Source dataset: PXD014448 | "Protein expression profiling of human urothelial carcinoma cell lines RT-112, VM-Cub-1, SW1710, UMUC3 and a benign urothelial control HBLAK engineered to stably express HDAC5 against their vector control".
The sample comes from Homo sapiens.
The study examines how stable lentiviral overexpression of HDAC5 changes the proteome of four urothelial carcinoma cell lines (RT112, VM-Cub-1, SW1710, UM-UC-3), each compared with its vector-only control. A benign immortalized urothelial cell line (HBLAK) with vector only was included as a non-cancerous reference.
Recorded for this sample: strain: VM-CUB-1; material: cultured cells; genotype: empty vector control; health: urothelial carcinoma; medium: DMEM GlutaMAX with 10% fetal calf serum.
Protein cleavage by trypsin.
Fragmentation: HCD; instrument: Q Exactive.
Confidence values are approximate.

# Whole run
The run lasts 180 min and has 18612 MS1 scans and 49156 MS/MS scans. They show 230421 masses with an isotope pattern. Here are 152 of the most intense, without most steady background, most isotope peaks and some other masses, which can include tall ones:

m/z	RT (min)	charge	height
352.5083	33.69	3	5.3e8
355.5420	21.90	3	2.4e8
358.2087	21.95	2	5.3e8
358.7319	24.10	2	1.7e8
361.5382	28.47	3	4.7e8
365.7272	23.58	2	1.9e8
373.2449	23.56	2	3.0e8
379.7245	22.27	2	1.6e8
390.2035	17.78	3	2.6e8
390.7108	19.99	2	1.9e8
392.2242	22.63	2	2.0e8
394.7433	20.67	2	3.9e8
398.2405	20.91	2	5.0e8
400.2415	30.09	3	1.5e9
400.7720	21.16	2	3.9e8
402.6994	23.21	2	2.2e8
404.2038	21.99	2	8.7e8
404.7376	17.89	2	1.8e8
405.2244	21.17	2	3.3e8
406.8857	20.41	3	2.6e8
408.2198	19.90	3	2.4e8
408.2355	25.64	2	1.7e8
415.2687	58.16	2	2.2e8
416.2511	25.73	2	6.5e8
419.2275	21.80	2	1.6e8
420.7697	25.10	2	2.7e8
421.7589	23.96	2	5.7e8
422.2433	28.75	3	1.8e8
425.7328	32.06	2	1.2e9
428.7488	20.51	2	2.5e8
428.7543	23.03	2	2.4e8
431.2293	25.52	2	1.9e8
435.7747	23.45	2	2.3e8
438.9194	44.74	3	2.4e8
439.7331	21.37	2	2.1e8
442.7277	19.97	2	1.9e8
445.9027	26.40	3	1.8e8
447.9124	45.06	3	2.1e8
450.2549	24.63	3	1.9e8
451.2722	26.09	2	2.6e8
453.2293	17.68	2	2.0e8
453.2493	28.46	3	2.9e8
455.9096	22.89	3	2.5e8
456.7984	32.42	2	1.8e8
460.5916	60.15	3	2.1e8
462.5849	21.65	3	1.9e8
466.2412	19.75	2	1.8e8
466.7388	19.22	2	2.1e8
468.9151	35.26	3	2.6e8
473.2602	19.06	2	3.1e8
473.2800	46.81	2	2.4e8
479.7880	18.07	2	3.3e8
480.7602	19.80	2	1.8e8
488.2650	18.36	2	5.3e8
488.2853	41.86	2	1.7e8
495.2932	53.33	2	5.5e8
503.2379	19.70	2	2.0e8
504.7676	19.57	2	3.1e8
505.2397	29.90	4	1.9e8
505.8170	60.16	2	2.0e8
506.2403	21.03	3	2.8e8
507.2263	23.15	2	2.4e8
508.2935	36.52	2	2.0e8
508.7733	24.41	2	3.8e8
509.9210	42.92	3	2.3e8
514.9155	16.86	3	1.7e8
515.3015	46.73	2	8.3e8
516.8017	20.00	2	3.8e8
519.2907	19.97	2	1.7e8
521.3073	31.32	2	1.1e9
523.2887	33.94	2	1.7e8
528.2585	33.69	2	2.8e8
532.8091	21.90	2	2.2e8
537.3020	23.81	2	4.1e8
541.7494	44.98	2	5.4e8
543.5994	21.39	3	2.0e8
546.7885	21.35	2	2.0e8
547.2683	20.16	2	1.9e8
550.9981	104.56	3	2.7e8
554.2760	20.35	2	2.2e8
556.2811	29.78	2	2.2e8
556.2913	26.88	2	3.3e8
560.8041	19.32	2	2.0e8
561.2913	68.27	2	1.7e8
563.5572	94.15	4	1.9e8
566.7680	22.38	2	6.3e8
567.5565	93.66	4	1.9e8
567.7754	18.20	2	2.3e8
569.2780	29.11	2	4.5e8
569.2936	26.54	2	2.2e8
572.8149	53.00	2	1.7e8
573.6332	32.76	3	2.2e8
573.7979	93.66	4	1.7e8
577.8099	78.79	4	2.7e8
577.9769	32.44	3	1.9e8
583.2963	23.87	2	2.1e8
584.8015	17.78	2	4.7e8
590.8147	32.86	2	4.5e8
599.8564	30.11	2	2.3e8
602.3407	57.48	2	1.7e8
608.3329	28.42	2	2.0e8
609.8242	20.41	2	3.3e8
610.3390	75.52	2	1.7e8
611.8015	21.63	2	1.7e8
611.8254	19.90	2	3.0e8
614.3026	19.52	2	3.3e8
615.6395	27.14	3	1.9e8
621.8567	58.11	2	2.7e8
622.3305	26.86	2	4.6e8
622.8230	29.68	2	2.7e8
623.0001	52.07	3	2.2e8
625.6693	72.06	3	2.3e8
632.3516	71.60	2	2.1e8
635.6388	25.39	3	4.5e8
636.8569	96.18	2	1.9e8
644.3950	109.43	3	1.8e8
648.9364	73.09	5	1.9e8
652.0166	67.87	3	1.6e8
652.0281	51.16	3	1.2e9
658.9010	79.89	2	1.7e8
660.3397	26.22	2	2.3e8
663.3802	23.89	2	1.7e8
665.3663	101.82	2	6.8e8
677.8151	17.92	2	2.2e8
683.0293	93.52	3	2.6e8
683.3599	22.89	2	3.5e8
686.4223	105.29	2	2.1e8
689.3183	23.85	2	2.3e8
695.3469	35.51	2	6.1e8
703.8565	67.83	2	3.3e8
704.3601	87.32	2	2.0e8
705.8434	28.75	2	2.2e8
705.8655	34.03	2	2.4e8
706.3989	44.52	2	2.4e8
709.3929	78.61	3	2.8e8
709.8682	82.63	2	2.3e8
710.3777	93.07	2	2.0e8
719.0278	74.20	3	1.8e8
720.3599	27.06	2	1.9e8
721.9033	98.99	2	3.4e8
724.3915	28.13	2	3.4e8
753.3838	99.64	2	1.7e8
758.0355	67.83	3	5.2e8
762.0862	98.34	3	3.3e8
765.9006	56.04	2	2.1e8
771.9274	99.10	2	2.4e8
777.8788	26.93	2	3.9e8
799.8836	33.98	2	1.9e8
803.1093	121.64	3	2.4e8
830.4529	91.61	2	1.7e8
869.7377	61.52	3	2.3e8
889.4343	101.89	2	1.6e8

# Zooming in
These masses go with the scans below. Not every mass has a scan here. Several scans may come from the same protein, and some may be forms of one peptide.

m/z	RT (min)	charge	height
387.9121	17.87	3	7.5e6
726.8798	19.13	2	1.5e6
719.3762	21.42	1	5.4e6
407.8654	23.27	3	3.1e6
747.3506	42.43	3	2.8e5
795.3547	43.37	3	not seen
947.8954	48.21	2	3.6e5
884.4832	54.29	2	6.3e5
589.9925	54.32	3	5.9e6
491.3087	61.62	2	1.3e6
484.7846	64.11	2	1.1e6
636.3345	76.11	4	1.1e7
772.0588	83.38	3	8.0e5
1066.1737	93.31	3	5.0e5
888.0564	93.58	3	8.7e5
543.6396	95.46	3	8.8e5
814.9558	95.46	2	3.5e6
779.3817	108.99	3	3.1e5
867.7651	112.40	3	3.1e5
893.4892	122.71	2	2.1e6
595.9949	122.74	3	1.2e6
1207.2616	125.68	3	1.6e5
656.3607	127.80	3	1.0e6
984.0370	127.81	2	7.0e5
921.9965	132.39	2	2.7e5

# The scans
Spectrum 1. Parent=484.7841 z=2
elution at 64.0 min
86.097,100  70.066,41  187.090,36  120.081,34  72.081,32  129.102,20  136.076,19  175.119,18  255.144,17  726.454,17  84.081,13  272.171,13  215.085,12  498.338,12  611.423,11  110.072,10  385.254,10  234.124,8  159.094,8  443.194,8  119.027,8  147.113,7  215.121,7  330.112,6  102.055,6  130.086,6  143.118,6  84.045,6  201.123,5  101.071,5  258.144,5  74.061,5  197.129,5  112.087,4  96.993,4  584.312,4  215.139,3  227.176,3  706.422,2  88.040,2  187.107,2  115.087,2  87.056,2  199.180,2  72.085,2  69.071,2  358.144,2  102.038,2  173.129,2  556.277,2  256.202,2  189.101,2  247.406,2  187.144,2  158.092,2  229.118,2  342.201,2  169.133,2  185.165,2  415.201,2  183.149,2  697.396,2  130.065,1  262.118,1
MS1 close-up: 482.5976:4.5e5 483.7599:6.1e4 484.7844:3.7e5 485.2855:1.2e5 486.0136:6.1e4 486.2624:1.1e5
Peptide: [Carbamidomethyl]-RGAEILPR
Certainty: 0.55
Close rivals: other (0.45)
Source protein: Unconventional myosin-VI (MYO6, Q9UM54), if the peptide is right
Identified fragments: 70.066 = immonium P; 84.045 = immonium E-H2O; 86.097 = immonium L/I; 102.055 = immonium E; 112.087 = immonium R-NH3; 158.092 = y1-NH3; 175.119 = y1; 255.144 = y2-NH3; 272.171 = y2; 385.254 = y3; 498.338 = y4; 584.312 = b5; 697.396 = b6

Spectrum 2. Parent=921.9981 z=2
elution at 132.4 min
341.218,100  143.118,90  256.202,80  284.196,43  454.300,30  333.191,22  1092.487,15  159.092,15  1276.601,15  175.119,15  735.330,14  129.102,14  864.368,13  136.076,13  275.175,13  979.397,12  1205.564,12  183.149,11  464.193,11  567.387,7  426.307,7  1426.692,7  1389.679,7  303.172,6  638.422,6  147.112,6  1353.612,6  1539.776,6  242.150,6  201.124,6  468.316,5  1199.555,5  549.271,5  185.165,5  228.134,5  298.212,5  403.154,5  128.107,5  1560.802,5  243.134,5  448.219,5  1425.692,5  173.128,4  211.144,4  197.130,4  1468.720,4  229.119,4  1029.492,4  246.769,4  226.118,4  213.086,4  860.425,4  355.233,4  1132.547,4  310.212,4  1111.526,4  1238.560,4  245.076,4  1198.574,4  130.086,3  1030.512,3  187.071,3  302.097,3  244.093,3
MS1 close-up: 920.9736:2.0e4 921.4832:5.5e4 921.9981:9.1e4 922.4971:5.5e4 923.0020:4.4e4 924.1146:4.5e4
Peptide: [Carbamidomethyl]-ILGILALIDEGETDWK
Certainty: 0.75
Close rivals: other (0.25)
Source protein: Inorganic pyrophosphatase 2, mitochondrial (PPA2, Q9H2U2), if the peptide is right
Identified fragments: 129.102 = y1-H2O; 130.086 = y1-NH3; 143.118 = a1; 147.112 = y1; 159.092 = immonium W; 187.071 = int(EG); 201.124 = int(ID-CO); 229.119 = int(ID); 245.076 = int(DE); 256.202 = a2; 284.196 = b2; 298.212 = int(ILA); 302.097 = int(DEG); 333.191 = y2; 341.218 = b3; 355.233 = int(GILA); 426.307 = a4; 448.219 = y3; 454.300 = b4; 549.271 = y4; 567.387 = b5; 638.422 = b6; 735.330 = y6; 864.368 = y7; 979.397 = y8; 1092.487 = y9; 1205.564 = y10; 1276.601 = y11; 1389.679 = y12

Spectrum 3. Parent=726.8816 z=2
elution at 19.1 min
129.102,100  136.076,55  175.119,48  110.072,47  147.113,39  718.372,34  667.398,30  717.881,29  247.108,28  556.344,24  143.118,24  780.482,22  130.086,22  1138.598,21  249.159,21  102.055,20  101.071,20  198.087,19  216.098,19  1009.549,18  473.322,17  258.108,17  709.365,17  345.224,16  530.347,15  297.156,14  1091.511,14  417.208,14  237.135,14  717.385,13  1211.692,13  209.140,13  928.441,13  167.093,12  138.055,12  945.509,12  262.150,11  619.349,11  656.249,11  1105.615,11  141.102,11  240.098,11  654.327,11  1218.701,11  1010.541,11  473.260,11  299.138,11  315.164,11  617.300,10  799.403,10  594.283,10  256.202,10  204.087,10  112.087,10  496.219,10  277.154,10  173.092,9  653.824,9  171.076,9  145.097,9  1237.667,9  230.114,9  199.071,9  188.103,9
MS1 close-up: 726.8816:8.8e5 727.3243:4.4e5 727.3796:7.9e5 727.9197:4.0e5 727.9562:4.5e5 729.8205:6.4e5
Peptide: QSVENDIH[Carbamidomethyl]GLRK
Certainty: 0.70
Close rivals: other (0.30)
Source protein: Keratin, type I cytoskeletal 18 (KRT18, P05783) (or a close relative), if the peptide is right
Identified fragments: 101.071 = a1; 102.055 = immonium E; 110.072 = immonium H; 112.087 = immonium R-NH3; 129.102 = y1-H2O; 130.086 = y1-NH3; 147.113 = y1; 188.103 = a2; 198.087 = b2-H2O; 199.071 = b2-NH3; 216.098 = b2; 297.156 = b3-H2O; 315.164 = b3; 473.322 = y4; 653.824 = b11++; 654.327 = y11-NH3++; 656.249 = b6-NH3; 667.398 = y5; 717.881 = parent-H2O++; 718.372 = parent-NH3++; 780.482 = y6; 1009.549 = y8; 1138.598 = y9; 1237.667 = y10

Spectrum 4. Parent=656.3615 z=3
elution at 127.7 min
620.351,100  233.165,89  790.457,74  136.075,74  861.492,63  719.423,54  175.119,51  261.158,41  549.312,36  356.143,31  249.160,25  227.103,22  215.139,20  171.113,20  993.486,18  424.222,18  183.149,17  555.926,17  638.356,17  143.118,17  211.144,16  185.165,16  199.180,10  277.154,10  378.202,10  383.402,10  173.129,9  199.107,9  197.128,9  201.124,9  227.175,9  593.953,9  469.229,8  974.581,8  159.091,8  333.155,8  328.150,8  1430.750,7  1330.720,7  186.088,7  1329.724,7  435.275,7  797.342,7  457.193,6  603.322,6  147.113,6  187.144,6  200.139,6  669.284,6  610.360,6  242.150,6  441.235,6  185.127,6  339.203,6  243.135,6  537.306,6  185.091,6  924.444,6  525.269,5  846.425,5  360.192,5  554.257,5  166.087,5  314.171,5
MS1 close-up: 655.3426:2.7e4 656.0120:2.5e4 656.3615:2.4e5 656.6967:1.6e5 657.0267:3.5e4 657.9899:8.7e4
Peptide: FIYITPEELAAVANFIR
Certainty: 0.99
Source protein: DDRGK domain-containing protein 1 (DDRGK1, Q96HY6)
Identified fragments: 136.075 = immonium Y; 143.118 = int(AV-CO); 171.113 = int(AV); 175.119 = y1; 185.127 = int(LA); 186.088 = int(AN); 187.144 = int(IT-CO); 197.128 = int(IT-H2O); 199.107 = int(TP); 215.139 = int(IT); 227.103 = int(PE); 233.165 = a2; 242.150 = int(AAV); 243.135 = int(EL); 249.160 = int(IY-CO); 261.158 = b2; 277.154 = int(IY); 314.171 = int(ELA); 328.150 = int(TPE); 333.155 = int(ANF); 356.143 = int(PEE); 360.192 = int(YIT-H2O); 378.202 = int(YIT); 424.222 = b3; 435.275 = y3; 441.235 = int(ITPE); 457.193 = int(TPEE); 469.229 = int(PEEL); 537.306 = b4; 549.312 = y4; 603.322 = y5-NH3; 610.360 = a5; 620.351 = y5; 638.356 = b5; 719.423 = y6; 790.457 = y7; 846.425 = b7-H2O; 861.492 = y8; 974.581 = y9; 993.486 = b8; 1329.724 = y12; 1330.720 = y12 isotope; 1430.750 = y13

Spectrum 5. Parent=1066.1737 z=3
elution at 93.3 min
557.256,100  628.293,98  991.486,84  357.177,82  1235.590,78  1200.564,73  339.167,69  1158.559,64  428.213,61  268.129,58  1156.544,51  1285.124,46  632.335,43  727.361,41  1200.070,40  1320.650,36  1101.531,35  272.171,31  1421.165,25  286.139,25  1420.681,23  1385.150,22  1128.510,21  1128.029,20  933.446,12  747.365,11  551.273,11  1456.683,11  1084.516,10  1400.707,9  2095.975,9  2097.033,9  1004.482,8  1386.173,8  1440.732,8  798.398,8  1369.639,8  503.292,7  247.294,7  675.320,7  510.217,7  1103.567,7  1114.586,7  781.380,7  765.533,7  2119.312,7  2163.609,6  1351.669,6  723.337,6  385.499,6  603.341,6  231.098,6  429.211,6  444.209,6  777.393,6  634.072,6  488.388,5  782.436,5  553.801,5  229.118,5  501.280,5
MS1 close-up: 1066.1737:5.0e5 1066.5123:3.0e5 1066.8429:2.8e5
Peptide: [Acetyl]-AATAAEAVASGSGEPREEAGALGPAWDESQLR
Certainty: 0.99
Source protein: Hypoxia-inducible factor 1-alpha inhibitor (HIF1AN, Q9NWT6)
Identified fragments: 268.129 = b3-H2O; 286.139 = b3; 339.167 = b4-H2O; 357.177 = b4; 428.213 = b5; 503.292 = y4; 551.273 = y9++; 557.256 = b6; 628.293 = b7; 632.335 = y5; 727.361 = b8; 747.365 = y6; 798.398 = b9; 933.446 = y7; 991.486 = y18++; 1004.482 = y8; 1084.516 = y20++; 1101.531 = y9; 1128.029 = y21++; 1156.544 = y22++; 1158.559 = y10; 1200.070 = y23++; 1200.564 = y23++ isotope; 1235.590 = y24++; 1285.124 = y25++; 1320.650 = y26++; 1385.150 = y27++; 1420.681 = y28++; 2095.975 = b23

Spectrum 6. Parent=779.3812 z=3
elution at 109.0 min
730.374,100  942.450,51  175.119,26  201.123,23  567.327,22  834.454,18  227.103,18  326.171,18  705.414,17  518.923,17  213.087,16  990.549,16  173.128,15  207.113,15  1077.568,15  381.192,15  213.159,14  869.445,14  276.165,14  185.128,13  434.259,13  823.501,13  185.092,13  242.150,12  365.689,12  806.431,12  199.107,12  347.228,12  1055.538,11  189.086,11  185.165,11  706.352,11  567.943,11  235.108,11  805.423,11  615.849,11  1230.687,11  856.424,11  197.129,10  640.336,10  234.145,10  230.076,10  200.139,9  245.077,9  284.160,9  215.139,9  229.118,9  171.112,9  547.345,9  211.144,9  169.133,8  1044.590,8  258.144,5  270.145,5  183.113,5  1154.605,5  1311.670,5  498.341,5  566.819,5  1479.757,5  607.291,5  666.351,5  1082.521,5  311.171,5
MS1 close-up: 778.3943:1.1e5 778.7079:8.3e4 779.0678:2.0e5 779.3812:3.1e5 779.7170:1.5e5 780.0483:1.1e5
Peptide: SSSNSGSTGFISFSGVESALSSLK
Certainty: 0.90
Source protein: E3 SUMO-protein ligase NSE2 (NSMCE2, Q96MF7)
Identified fragments: 347.228 = y3; 434.259 = y4; 547.345 = y5; 705.414 = y7; 834.454 = y8; 990.549 = y10; 1077.568 = y11; 1311.670 = y13

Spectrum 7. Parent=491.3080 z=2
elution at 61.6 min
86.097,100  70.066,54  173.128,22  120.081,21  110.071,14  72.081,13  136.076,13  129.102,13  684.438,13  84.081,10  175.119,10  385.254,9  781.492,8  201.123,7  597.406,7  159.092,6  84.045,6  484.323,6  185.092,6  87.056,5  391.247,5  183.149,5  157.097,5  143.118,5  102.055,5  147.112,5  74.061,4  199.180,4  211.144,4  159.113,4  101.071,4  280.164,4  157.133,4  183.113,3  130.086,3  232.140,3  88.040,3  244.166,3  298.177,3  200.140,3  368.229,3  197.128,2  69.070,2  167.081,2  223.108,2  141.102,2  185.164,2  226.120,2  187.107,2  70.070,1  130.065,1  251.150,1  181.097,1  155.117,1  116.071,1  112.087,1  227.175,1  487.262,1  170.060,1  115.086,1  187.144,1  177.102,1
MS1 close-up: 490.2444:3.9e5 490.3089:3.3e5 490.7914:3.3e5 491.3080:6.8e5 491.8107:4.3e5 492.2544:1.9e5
Peptide: SLPSLVPLR
Certainty: 0.99
Source protein: Transformation/transcription domain-associated protein (TRRAP, Q9Y4A5)
Identified fragments: 70.066 = immonium P; 72.081 = immonium V; 86.097 = immonium L/I; 112.087 = immonium R-NH3; 157.097 = int(PS-CO); 167.081 = int(PS-H2O); 173.128 = a2; 175.119 = y1; 183.113 = b2-H2O; 183.149 = int(LP-CO); 185.092 = int(PS); 197.128 = int(VP); 201.123 = b2; 211.144 = int(LP); 280.164 = b3-H2O; 298.177 = b3; 368.229 = y3-NH3; 385.254 = y3; 391.247 = y7++; 484.323 = y4; 597.406 = y5; 684.438 = y6; 781.492 = y7

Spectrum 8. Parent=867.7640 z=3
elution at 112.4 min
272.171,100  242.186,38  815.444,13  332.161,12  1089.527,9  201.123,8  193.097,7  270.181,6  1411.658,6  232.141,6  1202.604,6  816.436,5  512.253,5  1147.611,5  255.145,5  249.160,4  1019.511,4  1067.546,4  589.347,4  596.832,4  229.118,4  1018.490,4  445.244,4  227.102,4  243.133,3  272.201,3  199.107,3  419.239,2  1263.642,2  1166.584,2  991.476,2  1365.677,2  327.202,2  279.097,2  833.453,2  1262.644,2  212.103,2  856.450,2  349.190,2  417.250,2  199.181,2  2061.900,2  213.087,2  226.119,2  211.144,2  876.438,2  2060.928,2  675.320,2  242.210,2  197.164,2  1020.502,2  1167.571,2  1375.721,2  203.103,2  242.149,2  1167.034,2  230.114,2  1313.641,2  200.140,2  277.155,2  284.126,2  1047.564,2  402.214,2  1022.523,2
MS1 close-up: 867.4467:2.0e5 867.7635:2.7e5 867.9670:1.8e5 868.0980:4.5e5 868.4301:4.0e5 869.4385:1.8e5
Peptide: [Carbamidomethyl]-VLGTEDLYDYIDKYNIELDPR
Certainty: 0.40
Close rivals: other (0.60)
Source protein: Casein kinase II subunit alpha (CSNK2A1, P68400), if the peptide is right
Identified fragments: 201.123 = int(DL-CO); 213.087 = int(DP); 229.118 = int(DL); 242.186 = a2; 243.133 = int(IE); 249.160 = int(LY-CO); 255.145 = y2-NH3; 270.181 = b2; 272.171 = y2; 277.155 = int(LY); 279.097 = int(YD); 327.202 = b3; 856.450 = y7; 1019.511 = y8; 1147.611 = y9; 1262.644 = y10; 1263.642 = y10 isotope; 1375.721 = y11

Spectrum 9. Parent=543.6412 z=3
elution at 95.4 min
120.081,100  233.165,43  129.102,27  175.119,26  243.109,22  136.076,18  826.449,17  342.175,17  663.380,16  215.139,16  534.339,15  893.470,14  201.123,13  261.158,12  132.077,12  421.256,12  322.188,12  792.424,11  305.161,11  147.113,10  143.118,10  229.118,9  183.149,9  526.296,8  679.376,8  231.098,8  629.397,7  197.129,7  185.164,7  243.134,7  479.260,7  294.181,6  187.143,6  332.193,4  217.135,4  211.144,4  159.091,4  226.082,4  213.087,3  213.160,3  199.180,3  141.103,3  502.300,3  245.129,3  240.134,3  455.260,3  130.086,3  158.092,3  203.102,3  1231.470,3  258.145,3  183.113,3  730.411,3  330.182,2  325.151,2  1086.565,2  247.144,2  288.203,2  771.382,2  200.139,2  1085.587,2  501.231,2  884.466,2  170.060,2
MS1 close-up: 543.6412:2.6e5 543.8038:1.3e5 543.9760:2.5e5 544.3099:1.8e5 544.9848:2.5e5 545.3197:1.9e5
Peptide: NQVIAPLTEELVFR
Certainty: 0.99
Source protein: CAAX prenyl protease 2 (RCE1, Q9Y256)
Identified fragments: 120.081 = immonium F; 158.092 = y1-NH3; 175.119 = y1; 183.149 = int(PL-CO); 185.164 = int(VI-CO); 187.143 = int(LT-CO); 197.129 = int(LT-H2O); 203.102 = int(TE-CO); 211.144 = int(PL); 213.087 = int(TE-H2O); 213.160 = int(VI); 215.139 = int(LT); 226.082 = b2-NH3; 231.098 = int(TE); 243.109 = b2; 243.134 = int(EL); 247.144 = int(VF); 305.161 = y2-NH3; 322.188 = y2; 325.151 = b3-NH3; 332.193 = y5++; 342.175 = b3; 421.256 = y3; 455.260 = b4; 526.296 = b5; 534.339 = y4; 663.380 = y5; 792.424 = y6; 893.470 = y7; 1085.587 = y9-H2O

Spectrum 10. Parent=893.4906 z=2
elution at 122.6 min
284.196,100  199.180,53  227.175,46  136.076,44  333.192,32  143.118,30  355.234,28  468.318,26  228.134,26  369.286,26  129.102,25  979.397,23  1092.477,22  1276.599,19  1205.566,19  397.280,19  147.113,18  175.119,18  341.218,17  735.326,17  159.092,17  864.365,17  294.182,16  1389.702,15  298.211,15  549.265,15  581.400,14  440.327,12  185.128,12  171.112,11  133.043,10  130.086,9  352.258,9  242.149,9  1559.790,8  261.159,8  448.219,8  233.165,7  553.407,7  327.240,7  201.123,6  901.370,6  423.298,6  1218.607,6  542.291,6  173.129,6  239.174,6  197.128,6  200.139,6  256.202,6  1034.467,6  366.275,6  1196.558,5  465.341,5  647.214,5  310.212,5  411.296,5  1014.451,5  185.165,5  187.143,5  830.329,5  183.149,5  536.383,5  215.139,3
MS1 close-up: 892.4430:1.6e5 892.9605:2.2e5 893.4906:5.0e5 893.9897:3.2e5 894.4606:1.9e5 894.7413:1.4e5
Peptide: ILGILALIDEGETDWK
Certainty: 0.99
Source protein: Inorganic pyrophosphatase 2, mitochondrial (PPA2, Q9H2U2)
Identified fragments: 129.102 = y1-H2O; 130.086 = y1-NH3; 143.118 = int(LG-CO); 147.113 = y1; 159.092 = immonium W; 171.112 = int(LG); 185.128 = int(LA); 199.180 = a2; 227.175 = b2; 256.202 = a3; 284.196 = b3; 298.211 = int(ILA); 333.192 = y2; 355.234 = int(GILA); 369.286 = a4; 397.280 = b4; 411.296 = int(ILAL); 448.219 = y3; 549.265 = y4; 553.407 = a6; 581.400 = b6; 735.326 = y6; 864.365 = y7; 979.397 = y8; 1092.477 = y9; 1205.566 = y10; 1276.599 = y11; 1389.702 = y12; 1559.790 = y14

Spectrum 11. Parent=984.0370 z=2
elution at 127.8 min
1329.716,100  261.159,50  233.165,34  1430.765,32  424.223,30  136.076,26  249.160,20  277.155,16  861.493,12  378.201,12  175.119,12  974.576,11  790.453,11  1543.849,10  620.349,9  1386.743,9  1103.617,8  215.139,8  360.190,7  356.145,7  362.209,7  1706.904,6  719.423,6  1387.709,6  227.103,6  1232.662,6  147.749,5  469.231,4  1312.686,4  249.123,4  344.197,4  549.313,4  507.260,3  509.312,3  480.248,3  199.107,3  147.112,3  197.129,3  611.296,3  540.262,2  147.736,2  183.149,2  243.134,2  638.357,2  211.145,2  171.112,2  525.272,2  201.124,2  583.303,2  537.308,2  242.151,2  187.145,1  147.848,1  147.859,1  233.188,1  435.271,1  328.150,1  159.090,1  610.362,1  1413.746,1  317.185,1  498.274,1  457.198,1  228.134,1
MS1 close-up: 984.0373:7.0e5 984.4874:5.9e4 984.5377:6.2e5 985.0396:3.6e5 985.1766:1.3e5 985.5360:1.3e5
Same neutral mass as scan 4, at another charge and at about the same time. The peaks in common include that scan's y4, y5, y6, y7, y8, y9, y12 and y13.
Peptide: FIYITPEELAAVANFIR
Certainty: 0.99
Source protein: DDRGK domain-containing protein 1 (DDRGK1, Q96HY6)
Identified fragments: 136.076 = immonium Y; 171.112 = int(AV); 175.119 = y1; 187.145 = int(IT-CO); 197.129 = int(IT-H2O); 199.107 = int(TP); 215.139 = int(IT); 227.103 = int(PE); 233.165 = a2; 242.151 = int(AAV); 243.134 = int(EL); 249.160 = int(IY-CO); 261.159 = b2; 277.155 = int(IY); 328.150 = int(TPE); 356.145 = int(PEE); 360.190 = int(YIT-H2O); 378.201 = int(YIT); 424.223 = b3; 435.271 = y3; 469.231 = int(PEEL); 509.312 = a4; 537.308 = b4; 540.262 = int(PEELA); 549.313 = y4; 610.362 = a5; 620.349 = y5; 638.357 = b5; 719.423 = y6; 790.453 = y7; 861.493 = y8; 974.576 = y9; 1103.617 = y10; 1232.662 = y11; 1312.686 = y12-NH3; 1329.716 = y12; 1413.746 = y13-NH3; 1430.765 = y13; 1543.849 = y14; 1706.904 = y15

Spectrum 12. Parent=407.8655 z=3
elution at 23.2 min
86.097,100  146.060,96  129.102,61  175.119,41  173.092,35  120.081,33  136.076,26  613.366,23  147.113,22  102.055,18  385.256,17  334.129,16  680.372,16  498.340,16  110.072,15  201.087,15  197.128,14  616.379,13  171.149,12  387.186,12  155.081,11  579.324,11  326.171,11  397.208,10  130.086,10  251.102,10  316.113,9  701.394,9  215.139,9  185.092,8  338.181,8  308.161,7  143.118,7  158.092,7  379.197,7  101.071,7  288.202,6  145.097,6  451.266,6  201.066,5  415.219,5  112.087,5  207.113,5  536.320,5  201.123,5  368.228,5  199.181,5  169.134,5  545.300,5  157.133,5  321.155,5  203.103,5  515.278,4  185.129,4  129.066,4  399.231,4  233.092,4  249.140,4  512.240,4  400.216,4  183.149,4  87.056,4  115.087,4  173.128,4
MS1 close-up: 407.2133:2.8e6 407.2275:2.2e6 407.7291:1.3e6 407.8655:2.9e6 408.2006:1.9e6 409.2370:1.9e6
Peptide: TTSQREGNSGGK
Certainty: 0.60
Close rivals: other (0.40)
Source protein: Zinc finger protein 221 (ZNF221, Q9UK13), if the peptide is right
Identified fragments: 87.056 = immonium N; 101.071 = immonium Q; 102.055 = immonium E; 112.087 = immonium R-NH3; 129.102 = y1-H2O; 130.086 = y1-NH3; 147.113 = y1; 185.092 = b2-H2O; 203.103 = b2

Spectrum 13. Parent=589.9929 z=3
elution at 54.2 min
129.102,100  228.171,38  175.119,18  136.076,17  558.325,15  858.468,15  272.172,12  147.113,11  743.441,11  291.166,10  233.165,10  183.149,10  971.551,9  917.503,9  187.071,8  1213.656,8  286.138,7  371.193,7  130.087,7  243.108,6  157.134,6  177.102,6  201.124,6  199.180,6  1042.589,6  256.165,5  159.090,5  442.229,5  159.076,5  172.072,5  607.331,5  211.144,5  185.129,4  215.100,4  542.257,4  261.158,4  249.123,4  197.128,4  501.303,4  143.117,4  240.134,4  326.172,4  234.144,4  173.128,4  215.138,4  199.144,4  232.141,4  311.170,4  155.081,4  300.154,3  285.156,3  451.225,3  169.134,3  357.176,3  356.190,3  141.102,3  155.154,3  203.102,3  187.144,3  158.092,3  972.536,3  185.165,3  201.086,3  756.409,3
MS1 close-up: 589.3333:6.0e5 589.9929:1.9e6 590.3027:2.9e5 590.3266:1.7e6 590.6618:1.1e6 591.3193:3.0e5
Peptide: ELQAPATVQSLGLLGDR
Certainty: 0.90
Source protein: Serine/threonine-protein kinase MRCK gamma (CDC42BPG, Q6DT37)
Identified fragments: 158.092 = y1-NH3; 175.119 = y1; 215.138 = a2; 371.193 = b3; 442.229 = b4; 743.441 = y7

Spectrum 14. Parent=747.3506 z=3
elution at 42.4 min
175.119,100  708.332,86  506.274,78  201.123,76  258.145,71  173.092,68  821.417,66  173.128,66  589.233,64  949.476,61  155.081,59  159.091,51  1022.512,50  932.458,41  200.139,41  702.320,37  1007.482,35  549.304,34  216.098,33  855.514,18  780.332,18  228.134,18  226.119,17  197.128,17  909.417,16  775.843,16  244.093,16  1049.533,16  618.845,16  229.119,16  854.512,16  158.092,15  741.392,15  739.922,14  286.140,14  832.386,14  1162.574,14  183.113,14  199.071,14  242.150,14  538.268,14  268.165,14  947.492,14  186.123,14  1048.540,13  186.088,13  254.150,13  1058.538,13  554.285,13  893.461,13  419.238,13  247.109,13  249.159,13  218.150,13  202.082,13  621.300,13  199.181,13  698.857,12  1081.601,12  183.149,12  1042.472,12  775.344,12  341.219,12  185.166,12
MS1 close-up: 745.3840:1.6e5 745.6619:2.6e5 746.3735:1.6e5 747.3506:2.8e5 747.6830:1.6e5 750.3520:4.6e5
Peptide: KC[Carbamidomethyl]N[Deamidated]GGAINC[Carbamidomethyl]TNVQISDSPFR at M+1
Certainty: 0.90
Source protein: Inorganic pyrophosphatase 2, mitochondrial (PPA2, Q9H2U2)
Identified fragments: 158.092 = y1-NH3; 175.119 = y1; 186.088 = int(GGA); 242.150 = int(GAI); 341.219 = int(VQI); 419.238 = y3; 506.274 = y4; 589.233 = b6; 621.300 = y5; 702.320 = b7; 708.332 = y6; 821.417 = y7; 932.458 = y8-NH3; 949.476 = y8; 1048.540 = y9; 1162.574 = y10

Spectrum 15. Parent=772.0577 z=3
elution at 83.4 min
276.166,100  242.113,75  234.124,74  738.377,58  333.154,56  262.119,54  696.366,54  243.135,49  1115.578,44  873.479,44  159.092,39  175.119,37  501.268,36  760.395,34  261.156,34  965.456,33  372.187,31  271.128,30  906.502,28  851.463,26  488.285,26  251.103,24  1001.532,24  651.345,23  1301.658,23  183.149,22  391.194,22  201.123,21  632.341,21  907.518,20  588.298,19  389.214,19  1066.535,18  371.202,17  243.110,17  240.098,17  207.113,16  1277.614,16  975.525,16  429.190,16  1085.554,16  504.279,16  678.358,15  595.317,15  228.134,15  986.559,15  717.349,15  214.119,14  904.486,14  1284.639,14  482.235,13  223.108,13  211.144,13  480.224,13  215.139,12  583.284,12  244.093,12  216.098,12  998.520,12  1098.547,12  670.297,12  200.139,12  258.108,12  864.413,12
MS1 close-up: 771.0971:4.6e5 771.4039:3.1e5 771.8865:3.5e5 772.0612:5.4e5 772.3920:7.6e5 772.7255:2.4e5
Peptide: LSGSHLTPLC[Carbamidomethyl]YSFISYVQNK
Certainty: 0.99
Source protein: Fanconi anemia group I protein (FANCI, Q9NVI1)
Identified fragments: 201.123 = b2; 261.156 = y2; 371.202 = y3-H2O; 372.187 = y3-NH3; 389.214 = y3; 391.194 = int(YVQ); 482.235 = b5; 488.285 = y4; 595.317 = b6; 651.345 = y5; 678.358 = b7-H2O; 696.366 = b7; 738.377 = y6; 851.463 = y7; 906.502 = b9; 998.520 = y8; 1066.535 = b10; 1085.554 = y9

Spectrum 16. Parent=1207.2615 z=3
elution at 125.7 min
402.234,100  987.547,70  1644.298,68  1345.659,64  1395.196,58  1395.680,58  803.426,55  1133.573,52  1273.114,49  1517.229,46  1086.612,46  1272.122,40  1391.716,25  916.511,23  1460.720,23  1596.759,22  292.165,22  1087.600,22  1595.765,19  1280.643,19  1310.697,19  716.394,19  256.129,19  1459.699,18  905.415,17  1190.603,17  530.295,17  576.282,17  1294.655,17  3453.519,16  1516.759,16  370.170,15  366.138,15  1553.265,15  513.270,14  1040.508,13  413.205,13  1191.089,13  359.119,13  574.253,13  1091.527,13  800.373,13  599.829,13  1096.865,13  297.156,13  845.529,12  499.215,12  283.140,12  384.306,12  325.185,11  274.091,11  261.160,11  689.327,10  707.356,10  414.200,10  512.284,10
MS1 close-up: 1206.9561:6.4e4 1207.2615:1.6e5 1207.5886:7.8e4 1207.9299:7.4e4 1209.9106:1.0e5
Peptide: IAFPSANEVFYNPVQEFNRDLTC[Carbamidomethyl]AVITEFAR at M+1
Certainty: 0.90
Source protein: tRNA (guanine(26)-N(2))-dimethyltransferase (TRMT1, Q9NXH9)
Identified fragments: 256.129 = int(PSA); 325.185 = int(PVQ); 370.170 = int(PSAN); 414.200 = int(ANEV); 499.215 = int(PSANE); 1133.573 = y19++; 1190.603 = y20++; 1272.122 = y21++; 1280.643 = y11; 1345.659 = y22++; 1395.196 = y23++; 1395.680 = y12; 1459.699 = y24++; 1516.759 = y25++; 1595.765 = y27++; 1644.298 = y28++

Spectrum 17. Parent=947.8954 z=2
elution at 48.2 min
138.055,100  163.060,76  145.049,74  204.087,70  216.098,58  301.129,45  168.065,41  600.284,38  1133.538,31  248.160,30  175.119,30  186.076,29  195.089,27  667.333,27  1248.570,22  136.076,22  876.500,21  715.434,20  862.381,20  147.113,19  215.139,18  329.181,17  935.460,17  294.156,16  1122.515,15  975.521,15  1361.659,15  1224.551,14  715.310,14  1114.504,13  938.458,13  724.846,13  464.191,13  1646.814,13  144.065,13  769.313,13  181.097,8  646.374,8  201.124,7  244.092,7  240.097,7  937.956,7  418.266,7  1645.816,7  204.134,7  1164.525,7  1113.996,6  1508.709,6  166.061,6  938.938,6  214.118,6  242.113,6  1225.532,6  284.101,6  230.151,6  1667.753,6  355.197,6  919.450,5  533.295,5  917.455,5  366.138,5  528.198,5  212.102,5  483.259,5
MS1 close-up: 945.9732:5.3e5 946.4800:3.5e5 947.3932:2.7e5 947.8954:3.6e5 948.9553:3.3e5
Peptide: unknown

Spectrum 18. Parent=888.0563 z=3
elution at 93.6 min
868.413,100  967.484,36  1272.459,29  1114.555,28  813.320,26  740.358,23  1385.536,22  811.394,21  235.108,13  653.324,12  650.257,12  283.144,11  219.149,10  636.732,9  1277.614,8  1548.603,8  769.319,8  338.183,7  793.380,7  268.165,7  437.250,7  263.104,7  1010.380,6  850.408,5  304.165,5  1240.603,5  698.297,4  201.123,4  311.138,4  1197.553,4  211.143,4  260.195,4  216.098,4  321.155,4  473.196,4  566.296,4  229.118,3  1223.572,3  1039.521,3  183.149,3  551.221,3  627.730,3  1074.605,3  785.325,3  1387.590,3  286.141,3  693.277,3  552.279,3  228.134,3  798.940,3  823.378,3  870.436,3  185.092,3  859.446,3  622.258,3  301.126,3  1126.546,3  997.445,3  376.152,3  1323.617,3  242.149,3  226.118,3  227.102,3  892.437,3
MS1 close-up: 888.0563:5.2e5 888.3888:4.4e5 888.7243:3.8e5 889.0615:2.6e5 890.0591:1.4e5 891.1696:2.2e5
Peptide: DFSYHYPSC[Carbamidomethyl]DLYFVGASSEVYR
Certainty: 0.99
Source protein: Nucleolar protein 10 (NOL10, Q9BSC4)
Identified fragments: 185.092 = int(PS); 201.123 = int(DL-CO); 216.098 = int(GAS); 228.134 = int(VGA); 229.118 = int(DL); 235.108 = a2; 263.104 = b2; 283.144 = int(YF-CO); 304.165 = int(FVG); 311.138 = int(YF); 321.155 = y2-NH3; 338.183 = y2; 437.250 = y3; 551.221 = int(SYHY); 566.296 = y4; 622.258 = a5; 627.730 = b10-H2O++; 636.732 = b10++; 650.257 = b5; 653.324 = y5; 693.277 = b11++; 740.358 = y6; 785.325 = a6; 793.380 = y7-H2O; 811.394 = y7; 813.320 = b6; 850.408 = y8-H2O; 868.413 = y8; 967.484 = y9; 1114.555 = y10; 1272.459 = b10; 1277.614 = y11; 1385.536 = b11; 1548.603 = b12

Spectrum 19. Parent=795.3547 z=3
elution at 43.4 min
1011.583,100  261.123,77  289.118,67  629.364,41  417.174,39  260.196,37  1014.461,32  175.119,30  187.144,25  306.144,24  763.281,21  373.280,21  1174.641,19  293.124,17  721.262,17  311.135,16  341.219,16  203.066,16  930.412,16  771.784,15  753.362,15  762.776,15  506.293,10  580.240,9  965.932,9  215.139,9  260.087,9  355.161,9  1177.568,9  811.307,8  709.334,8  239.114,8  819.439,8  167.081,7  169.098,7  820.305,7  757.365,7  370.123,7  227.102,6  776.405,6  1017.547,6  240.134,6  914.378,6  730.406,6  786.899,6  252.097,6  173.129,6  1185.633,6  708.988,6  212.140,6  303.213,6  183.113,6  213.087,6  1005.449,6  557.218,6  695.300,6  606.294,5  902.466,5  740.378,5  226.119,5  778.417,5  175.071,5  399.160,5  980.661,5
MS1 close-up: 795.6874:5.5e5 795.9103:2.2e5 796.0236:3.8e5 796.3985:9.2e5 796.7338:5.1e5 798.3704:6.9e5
Peptide: SDGPPAAC[Carbamidomethyl]DAHQC[Carbamidomethyl]DDAETILLK
Certainty: 0.90
Source protein: Nucleolar pre-ribosomal-associated protein 1 (URB1, O60287)
Identified fragments: 175.071 = a2; 187.144 = y3++; 203.066 = b2; 240.134 = int(PAA); 260.087 = b3; 260.196 = y2; 373.280 = y3; 708.988 = y19+++; 757.365 = y13++; 930.412 = y16++; 965.932 = y17++; 1005.449 = y18-H2O++; 1014.461 = y18++; 1017.547 = y9; 1177.568 = y10

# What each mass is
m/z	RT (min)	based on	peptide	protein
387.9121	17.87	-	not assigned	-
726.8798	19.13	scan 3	QSVENDIH[Carbamidomethyl]GLRK (uncertain)	KRT18 (or a close relative), if the peptide is right
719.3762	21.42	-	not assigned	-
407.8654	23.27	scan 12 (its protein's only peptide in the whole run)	TTSQREGNSGGK (uncertain)	ZNF221, if the peptide is right (rests on one peptide)
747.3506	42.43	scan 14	KC[Carbamidomethyl]N[Deamidated]GGAINC[Carbamidomethyl]TNVQISDSPFR at M+1	PPA2
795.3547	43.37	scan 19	SDGPPAAC[Carbamidomethyl]DAHQC[Carbamidomethyl]DDAETILLK	URB1
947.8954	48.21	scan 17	not assigned	-
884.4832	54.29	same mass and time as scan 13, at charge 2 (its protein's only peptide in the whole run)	ELQAPATVQSLGLLGDR	CDC42BPG (rests on one peptide)
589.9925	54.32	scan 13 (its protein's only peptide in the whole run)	ELQAPATVQSLGLLGDR	CDC42BPG (rests on one peptide)
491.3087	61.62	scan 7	SLPSLVPLR	TRRAP
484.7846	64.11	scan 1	[Carbamidomethyl]-RGAEILPR (uncertain)	MYO6, if the peptide is right
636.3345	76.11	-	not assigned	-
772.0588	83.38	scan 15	LSGSHLTPLC[Carbamidomethyl]YSFISYVQNK	FANCI
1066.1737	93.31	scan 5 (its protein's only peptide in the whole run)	[Acetyl]-AATAAEAVASGSGEPREEAGALGPAWDESQLR	HIF1AN (rests on one peptide)
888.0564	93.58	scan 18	DFSYHYPSC[Carbamidomethyl]DLYFVGASSEVYR	NOL10
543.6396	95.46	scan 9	NQVIAPLTEELVFR	RCE1
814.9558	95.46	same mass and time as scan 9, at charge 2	NQVIAPLTEELVFR	RCE1
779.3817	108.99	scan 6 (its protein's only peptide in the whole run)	SSSNSGSTGFISFSGVESALSSLK	NSMCE2 (rests on one peptide)
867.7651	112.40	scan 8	[Carbamidomethyl]-VLGTEDLYDYIDKYNIELDPR (only a guess)	CSNK2A1, if the peptide is right
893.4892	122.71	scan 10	ILGILALIDEGETDWK	PPA2
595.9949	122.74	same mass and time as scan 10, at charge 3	ILGILALIDEGETDWK	PPA2
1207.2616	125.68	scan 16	IAFPSANEVFYNPVQEFNRDLTC[Carbamidomethyl]AVITEFAR at M+1	TRMT1
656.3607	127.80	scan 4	FIYITPEELAAVANFIR	DDRGK1
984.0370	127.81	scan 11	FIYITPEELAAVANFIR	DDRGK1
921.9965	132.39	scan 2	[Carbamidomethyl]-ILGILALIDEGETDWK (uncertain)	PPA2, if the peptide is right

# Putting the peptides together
- Scans 10 and 14: 2 peptides of Inorganic pyrophosphatase 2, mitochondrial (PPA2, Q9H2U2). These scans cover residues 188-203 and 282-301 of its 334 residues. Scan 2 may belong here too.